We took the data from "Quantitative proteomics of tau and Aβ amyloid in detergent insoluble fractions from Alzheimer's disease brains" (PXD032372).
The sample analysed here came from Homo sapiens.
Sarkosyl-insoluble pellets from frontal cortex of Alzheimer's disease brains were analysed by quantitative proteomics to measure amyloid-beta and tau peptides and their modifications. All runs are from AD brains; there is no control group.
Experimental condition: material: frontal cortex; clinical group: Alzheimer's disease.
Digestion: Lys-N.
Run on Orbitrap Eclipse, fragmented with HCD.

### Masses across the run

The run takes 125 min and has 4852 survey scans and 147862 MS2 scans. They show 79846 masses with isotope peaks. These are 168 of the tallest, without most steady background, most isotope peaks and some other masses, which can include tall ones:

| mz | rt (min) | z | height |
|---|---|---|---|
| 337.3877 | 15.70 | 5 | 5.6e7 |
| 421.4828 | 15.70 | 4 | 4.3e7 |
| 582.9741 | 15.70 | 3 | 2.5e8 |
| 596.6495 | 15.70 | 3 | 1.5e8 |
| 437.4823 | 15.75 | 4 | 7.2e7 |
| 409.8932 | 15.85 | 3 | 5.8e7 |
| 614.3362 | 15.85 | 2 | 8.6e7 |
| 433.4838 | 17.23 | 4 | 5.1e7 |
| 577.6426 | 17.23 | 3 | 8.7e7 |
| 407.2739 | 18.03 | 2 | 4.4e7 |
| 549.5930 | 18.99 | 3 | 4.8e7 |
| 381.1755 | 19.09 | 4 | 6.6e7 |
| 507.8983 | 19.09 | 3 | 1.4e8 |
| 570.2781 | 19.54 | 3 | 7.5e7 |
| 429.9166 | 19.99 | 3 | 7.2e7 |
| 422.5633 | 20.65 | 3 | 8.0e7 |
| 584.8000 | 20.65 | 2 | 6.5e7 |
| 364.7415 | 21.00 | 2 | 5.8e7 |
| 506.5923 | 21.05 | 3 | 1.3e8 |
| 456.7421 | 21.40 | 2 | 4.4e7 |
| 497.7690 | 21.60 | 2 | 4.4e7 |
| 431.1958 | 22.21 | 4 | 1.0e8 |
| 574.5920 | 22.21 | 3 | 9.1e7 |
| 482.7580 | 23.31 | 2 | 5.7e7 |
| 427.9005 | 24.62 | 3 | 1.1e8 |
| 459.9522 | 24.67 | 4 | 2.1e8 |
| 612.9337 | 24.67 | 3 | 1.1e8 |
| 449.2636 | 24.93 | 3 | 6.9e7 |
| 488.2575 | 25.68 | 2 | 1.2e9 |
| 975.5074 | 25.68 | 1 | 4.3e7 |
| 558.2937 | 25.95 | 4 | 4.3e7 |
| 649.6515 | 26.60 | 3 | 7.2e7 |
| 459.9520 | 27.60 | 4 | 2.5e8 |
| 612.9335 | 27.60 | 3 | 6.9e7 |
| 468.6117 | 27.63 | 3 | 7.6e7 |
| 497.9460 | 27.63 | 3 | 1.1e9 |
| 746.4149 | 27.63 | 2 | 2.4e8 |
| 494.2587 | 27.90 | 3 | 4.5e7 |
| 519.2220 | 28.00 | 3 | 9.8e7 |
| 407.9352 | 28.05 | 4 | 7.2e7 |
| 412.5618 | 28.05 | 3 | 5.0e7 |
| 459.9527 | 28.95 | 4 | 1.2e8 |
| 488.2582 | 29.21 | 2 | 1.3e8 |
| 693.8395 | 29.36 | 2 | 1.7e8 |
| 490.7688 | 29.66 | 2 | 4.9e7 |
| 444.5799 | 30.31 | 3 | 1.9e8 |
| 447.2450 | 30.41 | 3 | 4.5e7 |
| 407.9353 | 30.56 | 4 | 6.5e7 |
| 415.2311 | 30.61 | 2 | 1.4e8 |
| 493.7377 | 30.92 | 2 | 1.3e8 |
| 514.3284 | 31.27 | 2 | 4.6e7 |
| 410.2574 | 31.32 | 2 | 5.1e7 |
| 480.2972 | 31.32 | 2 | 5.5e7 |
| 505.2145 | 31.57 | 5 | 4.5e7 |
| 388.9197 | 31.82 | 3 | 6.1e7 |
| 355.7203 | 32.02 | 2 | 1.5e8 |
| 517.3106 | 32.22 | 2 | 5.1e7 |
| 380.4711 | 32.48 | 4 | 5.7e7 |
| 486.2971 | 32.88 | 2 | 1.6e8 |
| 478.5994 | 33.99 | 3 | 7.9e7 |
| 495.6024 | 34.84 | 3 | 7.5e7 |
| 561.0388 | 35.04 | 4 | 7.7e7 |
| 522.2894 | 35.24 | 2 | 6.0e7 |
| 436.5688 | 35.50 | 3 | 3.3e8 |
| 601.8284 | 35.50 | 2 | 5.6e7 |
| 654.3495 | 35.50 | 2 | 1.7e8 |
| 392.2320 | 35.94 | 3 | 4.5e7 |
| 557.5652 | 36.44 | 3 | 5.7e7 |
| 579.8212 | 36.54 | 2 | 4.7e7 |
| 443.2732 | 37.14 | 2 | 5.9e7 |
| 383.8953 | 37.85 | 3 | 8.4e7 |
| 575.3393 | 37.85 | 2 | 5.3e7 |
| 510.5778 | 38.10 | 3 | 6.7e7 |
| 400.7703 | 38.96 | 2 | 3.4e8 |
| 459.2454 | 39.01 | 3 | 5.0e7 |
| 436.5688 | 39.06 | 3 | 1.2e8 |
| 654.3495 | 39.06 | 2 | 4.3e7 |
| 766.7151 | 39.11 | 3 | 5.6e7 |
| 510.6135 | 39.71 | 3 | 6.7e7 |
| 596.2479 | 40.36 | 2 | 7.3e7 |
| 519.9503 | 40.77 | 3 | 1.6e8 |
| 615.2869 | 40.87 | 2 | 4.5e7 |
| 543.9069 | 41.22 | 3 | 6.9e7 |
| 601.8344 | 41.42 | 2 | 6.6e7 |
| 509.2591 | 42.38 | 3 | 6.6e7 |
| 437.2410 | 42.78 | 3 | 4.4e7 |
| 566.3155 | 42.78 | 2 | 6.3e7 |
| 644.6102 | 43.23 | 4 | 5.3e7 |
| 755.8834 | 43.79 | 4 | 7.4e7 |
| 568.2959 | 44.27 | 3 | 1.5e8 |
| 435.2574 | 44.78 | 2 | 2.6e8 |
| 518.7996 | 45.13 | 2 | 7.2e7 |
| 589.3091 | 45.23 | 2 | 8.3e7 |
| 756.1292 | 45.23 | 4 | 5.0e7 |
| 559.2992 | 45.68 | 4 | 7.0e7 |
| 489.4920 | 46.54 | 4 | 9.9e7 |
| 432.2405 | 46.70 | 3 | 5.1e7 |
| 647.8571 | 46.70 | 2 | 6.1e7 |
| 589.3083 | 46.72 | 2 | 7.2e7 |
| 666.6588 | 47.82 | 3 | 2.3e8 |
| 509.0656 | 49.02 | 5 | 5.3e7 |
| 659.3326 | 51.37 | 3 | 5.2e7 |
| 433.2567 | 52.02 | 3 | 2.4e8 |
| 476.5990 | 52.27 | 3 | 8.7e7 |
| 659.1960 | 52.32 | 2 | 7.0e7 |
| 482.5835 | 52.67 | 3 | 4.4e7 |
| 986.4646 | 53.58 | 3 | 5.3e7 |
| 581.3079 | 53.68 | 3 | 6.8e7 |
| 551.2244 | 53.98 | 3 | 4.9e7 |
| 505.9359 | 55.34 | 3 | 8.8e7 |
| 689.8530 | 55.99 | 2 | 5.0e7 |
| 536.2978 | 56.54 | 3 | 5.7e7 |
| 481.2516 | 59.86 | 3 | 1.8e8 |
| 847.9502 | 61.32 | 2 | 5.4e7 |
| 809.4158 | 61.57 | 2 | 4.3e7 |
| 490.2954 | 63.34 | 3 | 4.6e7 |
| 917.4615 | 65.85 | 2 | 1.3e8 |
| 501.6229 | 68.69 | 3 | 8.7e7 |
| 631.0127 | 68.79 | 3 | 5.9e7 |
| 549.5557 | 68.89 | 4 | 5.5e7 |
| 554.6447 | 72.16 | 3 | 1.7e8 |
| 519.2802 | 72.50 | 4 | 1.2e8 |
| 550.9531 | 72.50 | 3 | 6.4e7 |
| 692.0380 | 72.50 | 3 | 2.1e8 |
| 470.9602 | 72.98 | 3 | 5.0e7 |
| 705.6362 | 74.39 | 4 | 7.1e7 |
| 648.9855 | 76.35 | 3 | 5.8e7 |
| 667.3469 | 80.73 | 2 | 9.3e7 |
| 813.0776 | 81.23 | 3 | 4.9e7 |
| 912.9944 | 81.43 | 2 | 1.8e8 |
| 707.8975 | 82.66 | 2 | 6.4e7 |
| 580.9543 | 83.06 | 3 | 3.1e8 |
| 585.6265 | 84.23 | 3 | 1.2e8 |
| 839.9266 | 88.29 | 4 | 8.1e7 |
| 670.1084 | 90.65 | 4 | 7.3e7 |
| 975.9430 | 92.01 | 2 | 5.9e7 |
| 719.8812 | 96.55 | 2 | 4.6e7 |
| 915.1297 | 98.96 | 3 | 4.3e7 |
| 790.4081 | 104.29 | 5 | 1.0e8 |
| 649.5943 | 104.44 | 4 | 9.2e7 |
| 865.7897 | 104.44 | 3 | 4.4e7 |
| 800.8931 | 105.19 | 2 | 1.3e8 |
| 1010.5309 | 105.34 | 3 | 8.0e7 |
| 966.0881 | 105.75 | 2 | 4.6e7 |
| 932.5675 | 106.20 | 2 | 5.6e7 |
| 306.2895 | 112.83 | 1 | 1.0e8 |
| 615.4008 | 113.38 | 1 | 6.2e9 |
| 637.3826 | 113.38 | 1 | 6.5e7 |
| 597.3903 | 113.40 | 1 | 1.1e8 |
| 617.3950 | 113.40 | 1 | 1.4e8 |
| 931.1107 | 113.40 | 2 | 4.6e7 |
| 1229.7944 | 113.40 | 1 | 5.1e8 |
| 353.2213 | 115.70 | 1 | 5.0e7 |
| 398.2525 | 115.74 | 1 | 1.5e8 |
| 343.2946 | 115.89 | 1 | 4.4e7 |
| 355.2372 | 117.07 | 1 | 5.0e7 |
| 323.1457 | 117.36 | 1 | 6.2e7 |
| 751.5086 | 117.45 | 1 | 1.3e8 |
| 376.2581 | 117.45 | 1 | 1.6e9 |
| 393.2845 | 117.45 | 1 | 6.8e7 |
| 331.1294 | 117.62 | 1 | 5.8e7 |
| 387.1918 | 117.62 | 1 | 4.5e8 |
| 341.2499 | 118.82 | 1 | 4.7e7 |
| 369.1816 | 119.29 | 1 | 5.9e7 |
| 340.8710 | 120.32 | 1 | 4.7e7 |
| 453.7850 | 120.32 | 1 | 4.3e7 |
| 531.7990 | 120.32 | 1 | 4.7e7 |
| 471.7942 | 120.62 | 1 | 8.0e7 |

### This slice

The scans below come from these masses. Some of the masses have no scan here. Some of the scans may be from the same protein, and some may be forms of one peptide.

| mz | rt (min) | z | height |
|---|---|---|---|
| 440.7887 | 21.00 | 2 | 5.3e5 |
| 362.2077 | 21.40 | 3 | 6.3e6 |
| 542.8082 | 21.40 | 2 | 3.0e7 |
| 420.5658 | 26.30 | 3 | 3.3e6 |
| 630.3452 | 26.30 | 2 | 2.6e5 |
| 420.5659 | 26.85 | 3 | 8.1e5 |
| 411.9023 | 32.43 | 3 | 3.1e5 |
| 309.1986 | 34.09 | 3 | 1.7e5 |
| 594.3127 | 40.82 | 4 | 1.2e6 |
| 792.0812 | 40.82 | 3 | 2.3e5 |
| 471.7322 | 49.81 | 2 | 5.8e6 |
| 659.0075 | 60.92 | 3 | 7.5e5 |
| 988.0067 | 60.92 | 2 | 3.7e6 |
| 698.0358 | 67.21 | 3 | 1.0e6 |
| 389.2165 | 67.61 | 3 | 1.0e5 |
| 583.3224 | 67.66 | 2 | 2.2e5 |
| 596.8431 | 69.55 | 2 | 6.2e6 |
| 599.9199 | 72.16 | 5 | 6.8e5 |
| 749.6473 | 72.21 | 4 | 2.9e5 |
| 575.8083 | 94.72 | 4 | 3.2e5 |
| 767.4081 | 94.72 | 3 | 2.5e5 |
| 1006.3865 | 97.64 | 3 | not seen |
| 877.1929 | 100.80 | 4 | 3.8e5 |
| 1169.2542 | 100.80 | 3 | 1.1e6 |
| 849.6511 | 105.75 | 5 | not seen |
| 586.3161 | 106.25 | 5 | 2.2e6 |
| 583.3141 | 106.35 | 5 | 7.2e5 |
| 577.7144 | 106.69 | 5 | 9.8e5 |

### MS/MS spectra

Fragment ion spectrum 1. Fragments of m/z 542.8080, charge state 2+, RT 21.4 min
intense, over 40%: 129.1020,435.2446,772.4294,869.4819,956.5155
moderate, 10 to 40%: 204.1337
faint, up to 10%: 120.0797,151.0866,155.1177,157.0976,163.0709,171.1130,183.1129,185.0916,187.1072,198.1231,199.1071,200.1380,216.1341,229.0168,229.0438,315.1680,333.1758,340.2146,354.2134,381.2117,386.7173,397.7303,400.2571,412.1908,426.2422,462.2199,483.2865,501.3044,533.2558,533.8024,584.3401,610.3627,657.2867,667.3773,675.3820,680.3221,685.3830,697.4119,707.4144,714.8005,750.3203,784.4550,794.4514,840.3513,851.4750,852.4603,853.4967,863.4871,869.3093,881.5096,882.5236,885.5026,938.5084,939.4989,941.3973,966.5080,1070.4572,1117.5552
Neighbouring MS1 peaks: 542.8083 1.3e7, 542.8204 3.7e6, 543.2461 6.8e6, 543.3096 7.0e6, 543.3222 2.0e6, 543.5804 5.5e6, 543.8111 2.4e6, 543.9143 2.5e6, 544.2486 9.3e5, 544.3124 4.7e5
Proposed peptides:
* KSPPVRGSLSG (0.99)
Source protein: Versican core protein (VCAN, P13611)
Annotated peaks: 435.2446: y9++; 869.4819: y9+; 956.5155: y10+; 772.4294: y8+; 198.1231: b2-H2O+; 216.1341: b2+; 163.0709: y2+; 386.7173: y8++; 533.8024: precursor-H2O++; 938.5084: y10-H2O+; 675.3820: y7+; 157.0976: SP-CO internal; 852.4603: y9-NH3+; 185.0916: SP internal; 426.2422: y9-H2O++; 851.4750: y9-H2O+; 199.1071: b2-NH3+; 610.3627: PVRGSL internal; 381.2117: SPPV internal
Probably co-isolated: KADDKETC[Carbamidomethyl]FAEEGK (3+), giving 200.1380: b2+; 204.1337: y2+; 315.1680: b3+; 333.1758: y3+; 462.2199: y4+; 533.2558: y5+; 680.3221: y6+; 840.3513: y7+; 941.3973: y8+

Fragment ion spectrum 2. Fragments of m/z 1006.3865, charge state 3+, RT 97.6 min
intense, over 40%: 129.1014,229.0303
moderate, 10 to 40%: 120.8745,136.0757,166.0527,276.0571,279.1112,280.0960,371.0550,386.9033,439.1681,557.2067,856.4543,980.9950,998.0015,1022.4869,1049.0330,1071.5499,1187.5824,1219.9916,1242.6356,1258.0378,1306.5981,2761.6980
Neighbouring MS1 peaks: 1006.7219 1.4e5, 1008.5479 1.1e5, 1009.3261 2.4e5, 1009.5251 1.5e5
Proposed peptides: unknown

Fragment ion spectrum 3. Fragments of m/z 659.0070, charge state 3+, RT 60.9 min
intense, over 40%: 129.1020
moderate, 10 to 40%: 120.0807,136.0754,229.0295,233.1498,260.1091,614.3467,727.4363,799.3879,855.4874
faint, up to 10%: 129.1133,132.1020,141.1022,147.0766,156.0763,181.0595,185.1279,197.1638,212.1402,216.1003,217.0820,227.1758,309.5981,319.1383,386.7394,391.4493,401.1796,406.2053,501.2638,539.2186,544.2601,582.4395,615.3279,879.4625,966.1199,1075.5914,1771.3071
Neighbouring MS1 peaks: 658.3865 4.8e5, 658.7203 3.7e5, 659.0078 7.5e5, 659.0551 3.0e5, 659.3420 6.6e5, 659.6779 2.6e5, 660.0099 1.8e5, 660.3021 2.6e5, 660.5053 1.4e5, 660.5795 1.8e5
Proposed peptides:
* KTAAELLQSQGSQAGGSQTL (0.90)
Source protein: Septin-6 (SEPTIN6, Q14141)
Annotated peaks: 614.3467: b6+; 727.4363: b7+; 233.1498: y2+; 799.3879: b17-NH3++; 855.4874: b8+; 132.1020: y1+; 501.2638: b5+; 401.1796: QSQG internal; 212.1402: b2-H2O+

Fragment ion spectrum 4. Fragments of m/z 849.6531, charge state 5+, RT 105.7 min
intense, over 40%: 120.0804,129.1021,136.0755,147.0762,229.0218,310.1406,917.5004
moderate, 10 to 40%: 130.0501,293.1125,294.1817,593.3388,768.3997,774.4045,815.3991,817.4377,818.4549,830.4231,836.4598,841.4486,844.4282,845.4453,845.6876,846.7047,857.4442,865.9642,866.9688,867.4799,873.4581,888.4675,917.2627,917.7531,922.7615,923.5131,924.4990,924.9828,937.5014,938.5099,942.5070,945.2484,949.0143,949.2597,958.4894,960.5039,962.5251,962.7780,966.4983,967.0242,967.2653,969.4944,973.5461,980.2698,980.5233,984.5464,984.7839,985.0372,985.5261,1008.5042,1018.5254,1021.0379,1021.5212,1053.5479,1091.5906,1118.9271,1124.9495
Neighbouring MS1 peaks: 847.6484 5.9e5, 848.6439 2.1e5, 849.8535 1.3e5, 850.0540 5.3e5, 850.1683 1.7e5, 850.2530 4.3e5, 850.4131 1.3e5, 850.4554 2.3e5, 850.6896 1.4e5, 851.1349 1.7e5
Proposed peptides:
* KLHVDPENFRLLGNVLVC[Carbamidomethyl]VLAHHFGKEFTPPVQAAYQ (0.60)
Source protein: Hemoglobin subunit beta (HBB, P68871) (or a close relative), if the peptide is right
Annotated peaks: 147.0762: y1+; 136.0755: Y immonium; 120.0804: F immonium; 310.1406: y2+; 130.0501: y1-NH3+; 593.3388: b5+; 923.5131: b16++; 294.1817: PPV internal; 866.9688: b15++; 1021.0379: y18++; 817.4377: b14++; 293.1125: y2-NH3+; 873.4581: y8+

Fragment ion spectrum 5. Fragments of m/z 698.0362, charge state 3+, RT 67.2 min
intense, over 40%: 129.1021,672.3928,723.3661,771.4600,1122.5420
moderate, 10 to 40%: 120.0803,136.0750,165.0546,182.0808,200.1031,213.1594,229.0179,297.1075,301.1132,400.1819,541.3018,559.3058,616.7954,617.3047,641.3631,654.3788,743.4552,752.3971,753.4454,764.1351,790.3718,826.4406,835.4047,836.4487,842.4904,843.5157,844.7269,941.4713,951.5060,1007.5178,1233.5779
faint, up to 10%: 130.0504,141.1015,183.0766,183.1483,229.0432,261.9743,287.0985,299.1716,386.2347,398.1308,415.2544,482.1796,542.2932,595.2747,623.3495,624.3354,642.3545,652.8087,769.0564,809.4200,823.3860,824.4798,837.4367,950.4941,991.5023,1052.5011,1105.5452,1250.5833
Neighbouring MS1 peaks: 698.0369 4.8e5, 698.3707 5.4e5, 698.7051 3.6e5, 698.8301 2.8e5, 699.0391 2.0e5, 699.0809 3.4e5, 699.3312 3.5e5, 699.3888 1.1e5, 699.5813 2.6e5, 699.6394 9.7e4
Proposed peptides:
* KETTVLVAQN[Deamidated]GNIKIGQDY (0.90)
Source protein: Versican core protein (VCAN, P13611)
Annotated peaks: 672.3928: b6+; 771.4600: b7+; 1122.5420: y10+; 723.3661: y6+; 559.3058: b5+; 136.0750: Y immonium; 182.0808: y1+; 842.4904: b8+; 200.1031: AQ internal; 297.1075: y2+; 1007.5178: y9+; 836.4487: y7+; 654.3788: b6-H2O+; 616.7954: y11-H2O++; 1233.5779: y11-NH3+; 400.1819: N[Deamidated]GNI internal; 541.3018: b5-H2O+; 753.4454: b7-H2O+; 213.1594: VL internal; 301.1132: QN[Deamidated]G internal; 299.1716: VAQ internal; 415.2544: TTVL internal; 595.2747: y5+; 824.4798: b8-H2O+; 950.4941: y8+; 386.2347: b7++; 652.8087: y12-NH3++; 287.0985: N[Deamidated]GN internal

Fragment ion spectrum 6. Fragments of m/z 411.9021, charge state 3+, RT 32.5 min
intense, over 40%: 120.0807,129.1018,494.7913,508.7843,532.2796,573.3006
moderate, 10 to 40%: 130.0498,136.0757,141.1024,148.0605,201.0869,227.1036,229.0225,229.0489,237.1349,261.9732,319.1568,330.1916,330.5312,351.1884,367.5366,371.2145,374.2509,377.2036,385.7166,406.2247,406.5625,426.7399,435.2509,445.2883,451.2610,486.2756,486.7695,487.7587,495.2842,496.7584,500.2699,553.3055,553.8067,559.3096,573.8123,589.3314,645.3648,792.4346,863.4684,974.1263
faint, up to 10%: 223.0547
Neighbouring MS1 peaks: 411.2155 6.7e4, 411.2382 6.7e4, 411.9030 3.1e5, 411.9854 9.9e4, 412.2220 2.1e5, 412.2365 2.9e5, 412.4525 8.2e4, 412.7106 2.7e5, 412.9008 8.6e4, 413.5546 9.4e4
Proposed peptides:
* KLEAFLGRKGD (0.99)
Source protein: Sentrin-specific protease 8 (SENP8, Q96LD8)
Annotated peaks: 120.0807: F immonium; 532.2796: y5+; 645.3648: y6+; 406.2247: precursor-NH3+++; 863.4684: y8+; 487.7587: y9-H2O++; 496.7584: y9++; 371.2145: b7-H2O++; 589.3314: b5+; 553.8067: y10++ isotope; 553.3055: y10++; 319.1568: y3+; 792.4346: y7+

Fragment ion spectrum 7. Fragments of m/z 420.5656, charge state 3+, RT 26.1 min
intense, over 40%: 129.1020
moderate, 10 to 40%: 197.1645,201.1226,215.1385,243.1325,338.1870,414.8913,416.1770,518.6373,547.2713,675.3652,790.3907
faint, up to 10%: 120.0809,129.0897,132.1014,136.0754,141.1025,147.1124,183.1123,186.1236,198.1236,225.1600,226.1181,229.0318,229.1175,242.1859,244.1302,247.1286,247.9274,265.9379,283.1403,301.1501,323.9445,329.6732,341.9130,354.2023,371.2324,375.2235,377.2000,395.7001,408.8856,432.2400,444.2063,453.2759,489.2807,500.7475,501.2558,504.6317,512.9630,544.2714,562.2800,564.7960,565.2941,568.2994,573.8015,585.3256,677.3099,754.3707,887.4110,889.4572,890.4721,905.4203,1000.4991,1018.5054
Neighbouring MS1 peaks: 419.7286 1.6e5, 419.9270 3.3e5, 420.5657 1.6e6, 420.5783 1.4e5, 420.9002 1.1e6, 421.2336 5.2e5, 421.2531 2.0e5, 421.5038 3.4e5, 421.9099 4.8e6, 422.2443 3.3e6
Proposed peptides:
* KIEVDKN[Deamidated]GKDL (0.99)
Source protein: Versican core protein (VCAN, P13611)
Annotated peaks: 547.2713: y5+; 790.3907: y7+; 414.8913: precursor-NH3+++; 416.1770: DKN[Deamidated]G internal; 338.1870: y6++; 675.3652: y6+; 889.4572: y8+; 500.7475: y9-H2O++; 132.1014: y1+; 432.2400: y4+; 247.1286: y2+; 395.7001: y7++; 1018.5054: y9+; 354.2023: b3-NH3+; 301.1501: KN[Deamidated]G internal; 329.6732: y6-NH3++; 585.3256: b5+; 225.1600: b2-NH3+; 568.2994: b5-NH3+; 229.1175: y2-H2O+; 1000.4991: y9-H2O+; 371.2324: b3+; 242.1859: b2+; 375.2235: y3+; 453.2759: b4-NH3+; 564.7960: b10++

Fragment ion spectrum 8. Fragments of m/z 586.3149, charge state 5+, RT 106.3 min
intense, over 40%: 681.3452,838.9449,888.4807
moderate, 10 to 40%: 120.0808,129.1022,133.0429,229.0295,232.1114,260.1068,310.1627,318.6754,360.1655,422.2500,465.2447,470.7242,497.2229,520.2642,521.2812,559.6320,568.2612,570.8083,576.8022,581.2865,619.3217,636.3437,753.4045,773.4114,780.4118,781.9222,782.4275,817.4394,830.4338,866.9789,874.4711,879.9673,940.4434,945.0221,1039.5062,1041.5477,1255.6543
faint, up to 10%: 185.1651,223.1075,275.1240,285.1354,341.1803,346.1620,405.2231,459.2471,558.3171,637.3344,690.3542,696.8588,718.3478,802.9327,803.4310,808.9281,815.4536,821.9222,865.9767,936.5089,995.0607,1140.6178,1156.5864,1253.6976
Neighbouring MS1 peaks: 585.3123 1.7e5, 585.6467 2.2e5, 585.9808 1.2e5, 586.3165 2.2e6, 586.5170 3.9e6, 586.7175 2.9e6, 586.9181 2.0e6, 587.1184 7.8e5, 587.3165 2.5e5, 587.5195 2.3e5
Proposed peptides:
* [Carbamyl]-KLHVDPENFRLLGNVLVC[Carbamidomethyl]VLAHHFG (0.60)
Source protein: Hemoglobin subunit beta (HBB, P68871) (or a close relative), if the peptide is right
Annotated peaks: 838.9449: b14++; 888.4807: b15++; 681.3452: y6+; 940.4434: y8+; 830.4338: b14-NH3++; 133.0429: C(cam) immonium; 360.1655: y3+; 568.2612: y5+; 780.4118: y7+; 310.1627: b5-NH3++; 782.4275: b13++ isotope; 636.3437: b5+; 945.0221: b16++; 497.2229: y4+; 1039.5062: y9+; 879.9673: b15-NH3++; 781.9222: b13++; 470.7242: y8++; 318.6754: b5++; 120.0808: F immonium; 559.6320: b14+++; 753.4045: b12++; 422.2500: b3+; 520.2642: y9++; 232.1114: VC[Carbamidomethyl]-CO internal; 619.3217: b5-NH3+; 773.4114: b13-NH3++; 260.1068: VC[Carbamidomethyl] internal; 576.8022: y10++; 465.2447: LHVD internal; 285.1354: HF internal; 405.2231: b3-NH3+; 346.1620: AHH internal; 459.2471: LAHH internal; 223.1075: y2+; 936.5089: b16-NH3++; 275.1240: HH internal; 341.1803: y6++

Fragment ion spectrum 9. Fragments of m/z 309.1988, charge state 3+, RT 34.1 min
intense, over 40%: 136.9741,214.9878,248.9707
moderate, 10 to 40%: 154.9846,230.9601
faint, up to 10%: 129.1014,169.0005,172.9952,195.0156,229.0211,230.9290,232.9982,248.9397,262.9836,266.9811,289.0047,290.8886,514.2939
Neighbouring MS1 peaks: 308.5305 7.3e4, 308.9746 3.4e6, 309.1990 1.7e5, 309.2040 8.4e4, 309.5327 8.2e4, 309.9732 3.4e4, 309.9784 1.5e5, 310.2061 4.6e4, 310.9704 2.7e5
Proposed peptides:
* KILGPRLE (0.60)
Source protein: Thioredoxin, mitochondrial (TXN2, Q99757), if the peptide is right
Annotated peaks: 514.2939: y4+

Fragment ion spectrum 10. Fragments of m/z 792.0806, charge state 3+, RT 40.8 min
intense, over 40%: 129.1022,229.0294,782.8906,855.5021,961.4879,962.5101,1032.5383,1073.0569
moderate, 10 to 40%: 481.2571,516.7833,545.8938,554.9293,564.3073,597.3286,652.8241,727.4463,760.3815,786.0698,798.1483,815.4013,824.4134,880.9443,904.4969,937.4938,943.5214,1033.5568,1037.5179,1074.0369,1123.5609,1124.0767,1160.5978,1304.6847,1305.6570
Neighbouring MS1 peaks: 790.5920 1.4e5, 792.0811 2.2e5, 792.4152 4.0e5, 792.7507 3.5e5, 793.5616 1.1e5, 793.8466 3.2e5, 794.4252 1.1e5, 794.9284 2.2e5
Proposed peptides:
* KTAAELLQSQGSQAGGSQTLKRD (0.99)
Source protein: Septin-6 (SEPTIN6, Q14141)
Annotated peaks: 961.4879: y9+; 1032.5383: y10+; 855.5021: b8+; 1073.0569: y21++; 824.4134: y16++; 727.4463: b7+; 786.0698: precursor-H2O+++; 1037.5179: y20++; 760.3815: y15++; 904.4969: y8+; 1123.5609: y22++; 516.7833: y10++; 880.9443: y17++; 564.3073: b11++; 1160.5978: y11+; 937.4938: y18++; 481.2571: y9++; 815.4013: y16-H2O++; 597.3286: b6-NH3+; 652.8241: y13++

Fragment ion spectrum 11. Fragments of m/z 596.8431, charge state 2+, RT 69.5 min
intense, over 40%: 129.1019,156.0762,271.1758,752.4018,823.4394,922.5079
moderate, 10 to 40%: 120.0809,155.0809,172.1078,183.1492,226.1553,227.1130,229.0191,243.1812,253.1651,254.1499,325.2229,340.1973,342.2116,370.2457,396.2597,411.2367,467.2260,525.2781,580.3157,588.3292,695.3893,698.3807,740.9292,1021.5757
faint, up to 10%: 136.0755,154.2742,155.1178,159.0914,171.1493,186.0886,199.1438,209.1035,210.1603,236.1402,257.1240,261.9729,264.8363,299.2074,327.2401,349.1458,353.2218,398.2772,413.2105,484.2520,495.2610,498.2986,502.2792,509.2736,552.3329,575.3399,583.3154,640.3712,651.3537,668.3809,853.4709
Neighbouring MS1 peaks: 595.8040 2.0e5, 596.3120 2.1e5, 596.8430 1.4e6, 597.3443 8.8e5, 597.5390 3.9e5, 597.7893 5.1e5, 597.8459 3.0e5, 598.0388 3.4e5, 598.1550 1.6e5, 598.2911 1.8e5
Proposed peptides:
* [Carbamyl]-KVVAGVANALAH (0.90)
Source protein: Hemoglobin subunit beta (HBB, P68871) (or a close relative)
Annotated peaks: 823.4394: y9+; 156.0762: y1+; 922.5079: y10+; 752.4018: y8+; 271.1758: b2+; 227.1130: y2+; 253.1651: b2-H2O+; 340.1973: y3+; 1021.5757: y11+; 243.1812: a2+; 370.2457: b3+; 525.2781: y5+; 254.1499: b2-NH3+; 588.3292: precursor-NH3++; 172.1078: b1+; 411.2367: y4+; 257.1240: ANA internal; 199.1438: VV internal; 171.1493: VV-CO internal; 498.2986: b5+; 209.1035: y2-H2O+; 186.0886: AN internal

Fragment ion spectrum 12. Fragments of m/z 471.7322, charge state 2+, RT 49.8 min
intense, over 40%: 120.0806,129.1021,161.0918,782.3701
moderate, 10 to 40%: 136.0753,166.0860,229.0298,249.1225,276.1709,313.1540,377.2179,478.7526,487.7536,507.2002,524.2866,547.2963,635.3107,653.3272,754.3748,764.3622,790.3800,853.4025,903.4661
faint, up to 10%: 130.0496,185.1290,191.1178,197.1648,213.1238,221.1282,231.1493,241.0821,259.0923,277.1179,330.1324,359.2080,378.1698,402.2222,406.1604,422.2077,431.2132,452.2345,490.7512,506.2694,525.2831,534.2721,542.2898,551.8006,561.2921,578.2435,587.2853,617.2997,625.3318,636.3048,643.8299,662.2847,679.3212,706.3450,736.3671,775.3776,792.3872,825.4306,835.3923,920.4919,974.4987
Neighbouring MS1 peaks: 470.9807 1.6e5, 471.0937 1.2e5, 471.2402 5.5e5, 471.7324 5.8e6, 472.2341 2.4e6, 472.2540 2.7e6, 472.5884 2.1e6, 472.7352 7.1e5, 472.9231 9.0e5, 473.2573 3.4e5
Proposed peptides:
* KFTFEEAA (0.99)
Source protein: Versican core protein (VCAN, P13611)
Annotated peaks: 120.0806: F immonium; 782.3701: b6+; 161.0918: y2+; 653.3272: b5+; 524.2866: b4+; 764.3622: b6-H2O+; 754.3748: a6+; 853.4025: b7+; 377.2179: b3+; 249.1225: FT internal; 276.1709: b2+; 277.1179: FE internal; 241.0821: EE-H2O internal; 221.1282: FT-CO internal; 259.0923: EE internal; 625.3318: a5+; 406.1604: FEE internal; 636.3048: b5-NH3+; 359.2080: b3-H2O+; 835.3923: b7-H2O+

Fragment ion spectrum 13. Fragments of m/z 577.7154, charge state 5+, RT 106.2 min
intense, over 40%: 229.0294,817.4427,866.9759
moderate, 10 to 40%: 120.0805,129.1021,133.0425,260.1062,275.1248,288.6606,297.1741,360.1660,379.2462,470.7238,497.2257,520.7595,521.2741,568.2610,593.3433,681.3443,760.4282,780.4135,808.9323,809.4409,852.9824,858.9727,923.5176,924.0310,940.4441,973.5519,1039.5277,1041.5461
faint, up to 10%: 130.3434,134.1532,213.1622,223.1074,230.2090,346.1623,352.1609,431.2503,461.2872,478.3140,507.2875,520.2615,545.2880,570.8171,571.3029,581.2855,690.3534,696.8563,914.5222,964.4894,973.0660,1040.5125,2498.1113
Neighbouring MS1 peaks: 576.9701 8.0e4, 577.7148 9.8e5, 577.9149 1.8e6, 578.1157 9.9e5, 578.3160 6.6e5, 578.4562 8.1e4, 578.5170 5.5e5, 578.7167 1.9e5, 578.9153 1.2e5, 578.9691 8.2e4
Proposed peptides:
* KLHVDPENFRLLGNVLVC[Carbamidomethyl]VLAHHFG (0.99)
Source protein: Hemoglobin subunit beta (HBB, P68871) (or a close relative)
Annotated peaks: 817.4427: b14++; 866.9759: b15++; 940.4441: y8+; 681.3443: y6+; 133.0425: C(cam) immonium; 360.1660: y3+; 288.6606: b5-NH3++; 593.3433: b5+; 568.2610: y5+; 470.7238: y8++; 809.4409: b14-NH3++ isotope; 120.0805: F immonium; 780.4135: y7+; 297.1741: b5++; 923.5176: b16++; 760.4282: b13++; 497.2257: y4+; 808.9323: b14-NH3++; 379.2462: b3+; 260.1062: VC[Carbamidomethyl] internal; 275.1248: HH internal; 346.1623: AHH internal; 478.3140: b4+; 973.0660: b17++; 507.2875: b13+++; 352.1609: HVD internal; 223.1074: y2+; 520.2615: y9++; 914.5222: b16-H2O++; 461.2872: b4-NH3+

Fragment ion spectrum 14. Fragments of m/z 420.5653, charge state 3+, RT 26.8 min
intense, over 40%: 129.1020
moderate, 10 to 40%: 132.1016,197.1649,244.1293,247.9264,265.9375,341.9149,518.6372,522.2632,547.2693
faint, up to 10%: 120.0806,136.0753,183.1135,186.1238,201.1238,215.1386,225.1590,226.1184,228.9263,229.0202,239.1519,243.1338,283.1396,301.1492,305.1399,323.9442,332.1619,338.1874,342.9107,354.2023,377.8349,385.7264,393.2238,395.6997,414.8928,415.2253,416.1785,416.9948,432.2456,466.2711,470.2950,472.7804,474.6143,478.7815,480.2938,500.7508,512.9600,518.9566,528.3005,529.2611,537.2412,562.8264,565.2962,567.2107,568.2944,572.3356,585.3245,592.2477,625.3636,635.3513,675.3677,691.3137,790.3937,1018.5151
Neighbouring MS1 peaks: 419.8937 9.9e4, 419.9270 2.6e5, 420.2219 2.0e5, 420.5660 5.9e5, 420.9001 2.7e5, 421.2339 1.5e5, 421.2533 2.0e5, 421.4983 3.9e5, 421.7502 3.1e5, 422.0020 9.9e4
Same precursor as scan 7. The peaks in common include scan 7's y1+, y4+, y5+, y6+, y6++, y7+, y7++ and y9+.
Proposed peptides:
* KIEVDKN[Deamidated]GKDL (0.99)
Source protein: Versican core protein (VCAN, P13611)
Annotated peaks: 547.2693: y5+; 132.1016: y1+; 432.2456: y4+; 338.1874: y6++; 415.2253: precursor-NH3+++ isotope; 414.8928: precursor-NH3+++; 500.7508: y9-H2O++; 416.1785: DKN[Deamidated]G internal; 790.3937: y7+; 354.2023: b3-NH3+; 585.3245: b5+; 225.1590: b2-NH3+; 301.1492: KN[Deamidated]G internal; 568.2944: b5-NH3+; 529.2611: y5-H2O+; 675.3677: y6+; 395.6997: y7++; 470.2950: b4+; 1018.5151: y9+

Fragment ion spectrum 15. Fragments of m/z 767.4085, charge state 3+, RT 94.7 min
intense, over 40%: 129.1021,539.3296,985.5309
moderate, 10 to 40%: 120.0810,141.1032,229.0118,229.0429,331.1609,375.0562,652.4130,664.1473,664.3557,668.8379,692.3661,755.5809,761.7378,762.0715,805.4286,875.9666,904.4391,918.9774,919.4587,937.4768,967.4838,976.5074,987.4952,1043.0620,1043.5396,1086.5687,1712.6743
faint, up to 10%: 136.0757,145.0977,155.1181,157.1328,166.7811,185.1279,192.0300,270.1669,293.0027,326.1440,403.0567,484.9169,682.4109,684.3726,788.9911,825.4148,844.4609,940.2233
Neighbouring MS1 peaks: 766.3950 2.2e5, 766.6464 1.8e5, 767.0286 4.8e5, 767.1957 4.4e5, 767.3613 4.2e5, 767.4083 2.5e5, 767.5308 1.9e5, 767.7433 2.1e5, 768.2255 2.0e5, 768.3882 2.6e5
Proposed peptides:
* KSDPIQEIRDLAEITTLDRS (0.90)
Source protein: Endoplasmic reticulum resident protein 44 (ERP44, Q9BS26)
Annotated peaks: 985.5309: y17++; 1086.5687: y19++; 331.1609: b3+; 762.0715: precursor-NH3+++ isotope; 1043.0620: y18++; 761.7378: precursor-NH3+++; 805.4286: y7+; 987.4952: y9-H2O+; 976.5074: y17-H2O++; 692.3661: y6+

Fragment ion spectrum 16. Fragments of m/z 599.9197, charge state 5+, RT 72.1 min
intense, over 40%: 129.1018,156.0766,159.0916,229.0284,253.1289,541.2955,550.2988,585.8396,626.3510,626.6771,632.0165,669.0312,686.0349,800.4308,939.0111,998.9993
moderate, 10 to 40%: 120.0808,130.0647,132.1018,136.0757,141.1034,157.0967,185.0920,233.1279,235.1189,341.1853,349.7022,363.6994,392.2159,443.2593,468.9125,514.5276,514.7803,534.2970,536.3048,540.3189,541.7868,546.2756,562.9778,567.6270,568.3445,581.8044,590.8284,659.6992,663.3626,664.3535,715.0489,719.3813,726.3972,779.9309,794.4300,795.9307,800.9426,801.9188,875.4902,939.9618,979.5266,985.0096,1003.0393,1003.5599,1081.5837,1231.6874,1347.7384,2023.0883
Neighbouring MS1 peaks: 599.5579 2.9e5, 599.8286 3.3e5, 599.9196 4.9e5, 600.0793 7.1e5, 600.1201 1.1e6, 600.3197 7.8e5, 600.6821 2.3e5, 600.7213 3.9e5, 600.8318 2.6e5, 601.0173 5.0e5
Proposed peptides:
* KISNPWQSPSGTLPALRTSHGEVISVPH (0.90)
Source protein: Metaxin-1 (MTX1, Q13505)
Annotated peaks: 253.1289: y2+; 159.0916: W immonium; 156.0766: y1+; 800.4308: y15++; 235.1189: y2-H2O+; 443.2593: b4+; 726.3972: b6+; 540.3189: b5+; 1003.0393: b19-NH3++; 534.2970: y5-H2O+; 363.6994: b6++; 979.5266: y19++; 581.8044: y11++

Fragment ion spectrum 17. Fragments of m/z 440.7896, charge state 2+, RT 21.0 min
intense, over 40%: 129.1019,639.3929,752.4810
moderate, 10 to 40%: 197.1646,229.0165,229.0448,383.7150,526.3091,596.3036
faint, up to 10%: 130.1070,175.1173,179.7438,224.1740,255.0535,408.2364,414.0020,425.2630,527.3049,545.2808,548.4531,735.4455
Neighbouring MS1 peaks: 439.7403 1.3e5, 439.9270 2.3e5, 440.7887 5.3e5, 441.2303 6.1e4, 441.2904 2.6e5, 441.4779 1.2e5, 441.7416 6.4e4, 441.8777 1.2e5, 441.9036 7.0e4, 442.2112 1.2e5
Proposed peptides:
* KIITHLR (0.95)
Source protein: Metaxin-1 (MTX1, Q13505)
Annotated peaks: 639.3929: y5+; 752.4810: y6+; 526.3091: y4+; 175.1173: y1+; 224.1740: b2-H2O+; 735.4455: y6-NH3+; 425.2630: y3+; 408.2364: y3-NH3+

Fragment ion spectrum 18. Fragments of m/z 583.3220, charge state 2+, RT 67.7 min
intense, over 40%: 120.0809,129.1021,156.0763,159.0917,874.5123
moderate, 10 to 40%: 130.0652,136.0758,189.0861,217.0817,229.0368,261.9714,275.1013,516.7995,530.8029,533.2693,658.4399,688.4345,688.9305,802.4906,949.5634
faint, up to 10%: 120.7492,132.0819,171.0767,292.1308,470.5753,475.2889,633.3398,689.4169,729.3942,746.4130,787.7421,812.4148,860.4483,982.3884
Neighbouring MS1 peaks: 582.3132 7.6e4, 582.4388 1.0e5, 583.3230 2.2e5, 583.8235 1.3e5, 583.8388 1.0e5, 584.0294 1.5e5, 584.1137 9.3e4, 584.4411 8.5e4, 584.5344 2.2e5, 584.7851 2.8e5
Proposed peptides:
* SEFLRIKWS (0.99)
Source protein: Versican core protein (VCAN, P13611)
Annotated peaks: 874.5123: b7+; 159.0917: W immonium; 120.0809: F immonium; 217.0817: b2+; 189.0861: a2+; 949.5634: y7+; 530.8029: b8++; 802.4906: y6+; 292.1308: y2+; 633.3398: b5+; 689.4169: y5+; 729.3942: b6-NH3+; 475.2889: y7++; 746.4130: b6+

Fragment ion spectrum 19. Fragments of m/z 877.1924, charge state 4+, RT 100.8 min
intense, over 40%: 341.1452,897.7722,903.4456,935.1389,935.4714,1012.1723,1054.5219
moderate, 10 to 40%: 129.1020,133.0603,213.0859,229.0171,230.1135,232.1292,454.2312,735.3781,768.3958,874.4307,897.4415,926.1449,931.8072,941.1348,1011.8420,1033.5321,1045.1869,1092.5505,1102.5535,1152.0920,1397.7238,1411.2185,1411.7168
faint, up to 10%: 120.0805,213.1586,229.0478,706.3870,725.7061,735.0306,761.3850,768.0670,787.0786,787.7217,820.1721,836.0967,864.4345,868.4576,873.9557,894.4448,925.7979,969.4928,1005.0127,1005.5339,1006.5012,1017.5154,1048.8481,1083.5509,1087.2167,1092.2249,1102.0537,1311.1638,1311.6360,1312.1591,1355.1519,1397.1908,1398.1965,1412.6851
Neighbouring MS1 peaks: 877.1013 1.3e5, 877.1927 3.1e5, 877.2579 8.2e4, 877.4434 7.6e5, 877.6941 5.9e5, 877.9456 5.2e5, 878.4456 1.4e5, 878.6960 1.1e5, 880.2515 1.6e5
Proposed peptides:
* [Acetyl]-AATDIARQVGEGC[Carbamidomethyl]RTVPLAGHVGFDSLPDQLVN (0.90)
Source protein: Septin-6 (SEPTIN6, Q14141)
Annotated peaks: 1012.1723: b29+++ isotope; 341.1452: PDQ internal; 903.4456: b26+++; 1054.5219: b30+++; 874.4307: b25+++; 1411.7168: b27++ isotope; 133.0603: y1+; 941.1348: b27+++; 232.1292: y2+; 1011.8420: b29+++; 1092.5505: b31+++ isotope; 1102.5535: b21++ isotope; 1411.2185: b27++; 1033.5321: b20++; 454.2312: LPDQ internal; 864.4345: b16++; 1092.2249: b31+++; 969.4928: b18++; 1102.0537: b21++; 735.0306: b21+++; 836.0967: b24+++; 120.0805: F immonium; 1005.0127: b19++; 868.4576: y8-NH3+; 787.0786: b23+++; 1311.1638: b25++; 768.0670: b22+++

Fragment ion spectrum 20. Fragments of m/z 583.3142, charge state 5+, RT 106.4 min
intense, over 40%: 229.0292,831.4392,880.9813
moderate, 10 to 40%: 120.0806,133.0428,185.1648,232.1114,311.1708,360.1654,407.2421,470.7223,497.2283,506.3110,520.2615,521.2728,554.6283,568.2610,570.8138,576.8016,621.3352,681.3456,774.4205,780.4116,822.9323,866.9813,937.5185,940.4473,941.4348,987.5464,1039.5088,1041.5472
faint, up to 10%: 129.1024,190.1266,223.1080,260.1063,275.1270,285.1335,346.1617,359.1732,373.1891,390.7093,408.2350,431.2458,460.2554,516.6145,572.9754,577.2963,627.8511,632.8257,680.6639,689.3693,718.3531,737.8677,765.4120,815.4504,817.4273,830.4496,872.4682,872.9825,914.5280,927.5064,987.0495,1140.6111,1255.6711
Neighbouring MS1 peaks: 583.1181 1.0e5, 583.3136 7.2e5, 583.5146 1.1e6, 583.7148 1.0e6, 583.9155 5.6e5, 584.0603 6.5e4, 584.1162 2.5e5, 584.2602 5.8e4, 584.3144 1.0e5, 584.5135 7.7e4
Relative to scan 13, the neutral mass is about 27.99 Da heavier. Recurring here: scan 13's y3+, y4+, y5+, y6+, y7+, y8+, y8++ and y9++. Moved by the same mass, divided by the ion's charge: that scan's b3+ to 407.2421, b4+ to 506.3110, b5+ to 621.3352, b5++ to 311.1708, b13++ to 774.4205.
Proposed peptides:
* [Formyl]-KLHVDPENFRLLGNVLVC[Carbamidomethyl]VLAHHFG (0.75)
Source protein: Hemoglobin subunit beta (HBB, P68871) (or a close relative), if the peptide is right
Annotated peaks: 831.4392: b14++; 880.9813: b15++; 681.3456: y6+; 621.3352: b5+; 940.4473: y8+; 780.4116: y7+; 774.4205: b13++; 311.1708: b5++; 133.0428: C(cam) immonium; 937.5185: b16++; 470.7223: y8++; 360.1654: y3+; 120.0806: F immonium; 407.2421: b3+; 568.2610: y5+; 1039.5088: y9+; 554.6283: b14+++; 987.5464: b17++ isotope; 497.2283: y4+; 822.9323: b14-NH3++; 520.2615: y9++; 232.1114: VC[Carbamidomethyl]-CO internal; 506.3110: b4+; 576.8016: y10++; 260.1063: VC[Carbamidomethyl] internal; 689.3693: b11++; 346.1617: AHH internal; 765.4120: b13-H2O++; 285.1335: HF internal; 872.4682: b15-NH3++; 275.1270: HH internal; 987.0495: b17++; 223.1080: y2+; 632.8257: b10++; 129.1024: a1+; 390.7093: y7++; 373.1891: LVC[Carbamidomethyl] internal; 359.1732: VC[Carbamidomethyl]V internal; 516.6145: b13+++

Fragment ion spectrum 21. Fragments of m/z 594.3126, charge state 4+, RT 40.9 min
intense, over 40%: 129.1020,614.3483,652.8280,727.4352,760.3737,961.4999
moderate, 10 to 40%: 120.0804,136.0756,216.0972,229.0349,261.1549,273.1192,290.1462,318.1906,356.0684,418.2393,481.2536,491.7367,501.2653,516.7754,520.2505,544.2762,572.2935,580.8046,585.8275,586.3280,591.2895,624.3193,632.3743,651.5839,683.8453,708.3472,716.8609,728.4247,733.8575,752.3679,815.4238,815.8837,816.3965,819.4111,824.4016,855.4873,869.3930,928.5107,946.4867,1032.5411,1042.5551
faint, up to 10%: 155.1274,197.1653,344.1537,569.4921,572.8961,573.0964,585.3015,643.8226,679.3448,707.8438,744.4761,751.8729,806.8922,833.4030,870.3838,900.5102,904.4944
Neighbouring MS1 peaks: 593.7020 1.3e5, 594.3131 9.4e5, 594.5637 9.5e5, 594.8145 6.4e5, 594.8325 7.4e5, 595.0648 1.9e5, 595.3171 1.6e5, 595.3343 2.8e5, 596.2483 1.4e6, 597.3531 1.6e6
The same neutral mass as scan 10, at another charge and at about the same time. The peaks in common include that scan's y8+, y9+, y9++, y10+, y10++, y13++, y15++ and y16++.
Proposed peptides:
* KTAAELLQSQGSQAGGSQTLKRD (0.99)
Source protein: Septin-6 (SEPTIN6, Q14141)
Annotated peaks: 614.3483: b6+; 652.8280: y13++; 760.3737: y15++; 961.4999: y9+; 727.4352: b7+; 516.7754: y10++; 481.2536: y9++; 1032.5411: y10+; 624.3193: y12++; 572.2935: y11-NH3++; 708.3472: y14-NH3++; 501.2653: b5+; 815.8837: y16-NH3++; 216.0972: QS internal; 632.3743: y5+; 580.8046: y11++; 716.8609: y14++; 824.4016: y16++; 855.4873: b8+; 418.2393: y3+; 290.1462: y2+; 752.3679: y15-NH3++ isotope; 273.1192: y2-NH3+; 904.4944: y8+; 707.8438: y14-H2O++; 751.8729: y15-NH3++; 643.8226: y13-H2O++; 344.1537: QSQ internal

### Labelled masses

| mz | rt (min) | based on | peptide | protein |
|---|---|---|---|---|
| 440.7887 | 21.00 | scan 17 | KIITHLR | MTX1 |
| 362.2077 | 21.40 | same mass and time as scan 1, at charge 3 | KSPPVRGSLSG | VCAN |
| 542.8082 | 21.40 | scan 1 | KSPPVRGSLSG | VCAN |
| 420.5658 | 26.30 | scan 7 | KIEVDKN[Deamidated]GKDL | VCAN |
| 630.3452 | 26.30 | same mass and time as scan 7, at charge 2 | KIEVDKN[Deamidated]GKDL | VCAN |
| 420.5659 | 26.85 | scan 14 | KIEVDKN[Deamidated]GKDL | VCAN |
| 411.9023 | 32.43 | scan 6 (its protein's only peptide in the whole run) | KLEAFLGRKGD | SENP8 (rests on one peptide) |
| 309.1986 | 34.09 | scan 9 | KILGPRLE (uncertain) | TXN2, if the peptide is right |
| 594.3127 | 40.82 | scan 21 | KTAAELLQSQGSQAGGSQTLKRD | SEPTIN6 |
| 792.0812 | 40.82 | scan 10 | KTAAELLQSQGSQAGGSQTLKRD | SEPTIN6 |
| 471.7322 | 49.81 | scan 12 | KFTFEEAA | VCAN |
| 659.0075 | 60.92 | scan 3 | KTAAELLQSQGSQAGGSQTL | SEPTIN6 |
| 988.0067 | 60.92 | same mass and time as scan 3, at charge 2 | KTAAELLQSQGSQAGGSQTL | SEPTIN6 |
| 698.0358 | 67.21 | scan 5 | KETTVLVAQN[Deamidated]GNIKIGQDY | VCAN |
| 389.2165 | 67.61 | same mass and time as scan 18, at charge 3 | SEFLRIKWS | VCAN |
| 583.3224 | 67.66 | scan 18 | SEFLRIKWS | VCAN |
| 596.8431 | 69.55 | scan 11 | [Carbamyl]-KVVAGVANALAH | HBB (or a close relative) |
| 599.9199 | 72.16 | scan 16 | KISNPWQSPSGTLPALRTSHGEVISVPH | MTX1 |
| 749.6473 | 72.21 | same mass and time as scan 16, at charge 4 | KISNPWQSPSGTLPALRTSHGEVISVPH | MTX1 |
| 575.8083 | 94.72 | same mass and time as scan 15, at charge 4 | KSDPIQEIRDLAEITTLDRS | ERP44 |
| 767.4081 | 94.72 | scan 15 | KSDPIQEIRDLAEITTLDRS | ERP44 |
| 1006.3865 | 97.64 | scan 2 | unassigned | - |
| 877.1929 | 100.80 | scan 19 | [Acetyl]-AATDIARQVGEGC[Carbamidomethyl]RTVPLAGHVGFDSLPDQLVN | SEPTIN6 |
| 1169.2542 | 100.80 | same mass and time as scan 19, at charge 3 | [Acetyl]-AATDIARQVGEGC[Carbamidomethyl]RTVPLAGHVGFDSLPDQLVN | SEPTIN6 |
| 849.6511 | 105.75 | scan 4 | KLHVDPENFRLLGNVLVC[Carbamidomethyl]VLAHHFGKEFTPPVQAAYQ (uncertain) | HBB (or a close relative), if the peptide is right |
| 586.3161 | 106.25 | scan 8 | [Carbamyl]-KLHVDPENFRLLGNVLVC[Carbamidomethyl]VLAHHFG (uncertain) | HBB (or a close relative), if the peptide is right |
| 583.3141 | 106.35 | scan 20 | [Formyl]-KLHVDPENFRLLGNVLVC[Carbamidomethyl]VLAHHFG (uncertain) | HBB (or a close relative), if the peptide is right |
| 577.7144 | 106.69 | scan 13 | KLHVDPENFRLLGNVLVC[Carbamidomethyl]VLAHHFG | HBB (or a close relative) |

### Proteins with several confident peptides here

- Scans 1, 5, 7, 12, 14 and 18: 5 peptides of Versican core protein (VCAN, P13611). These scans cover residues 28-38, 59-97 and 260-267 of its 3396 residues.
- Scans 3, 10, 19 and 21: 3 peptides of Septin-6 (SEPTIN6, Q14141). These scans cover residues 2-34 and 400-422 of its 434 residues.
- Scans 11 and 13: 2 peptides of Hemoglobin subunit beta (HBB, P68871). These scans cover residues 96-120 and 133-144 of its 147 residues. 1 of the peptides could also come from a close relative. Scans 4, 8 and 20 may belong here too.
- Scans 16 and 17: 2 peptides of Metaxin-1 (MTX1, Q13505). These scans cover residues 190-224 of its 466 residues.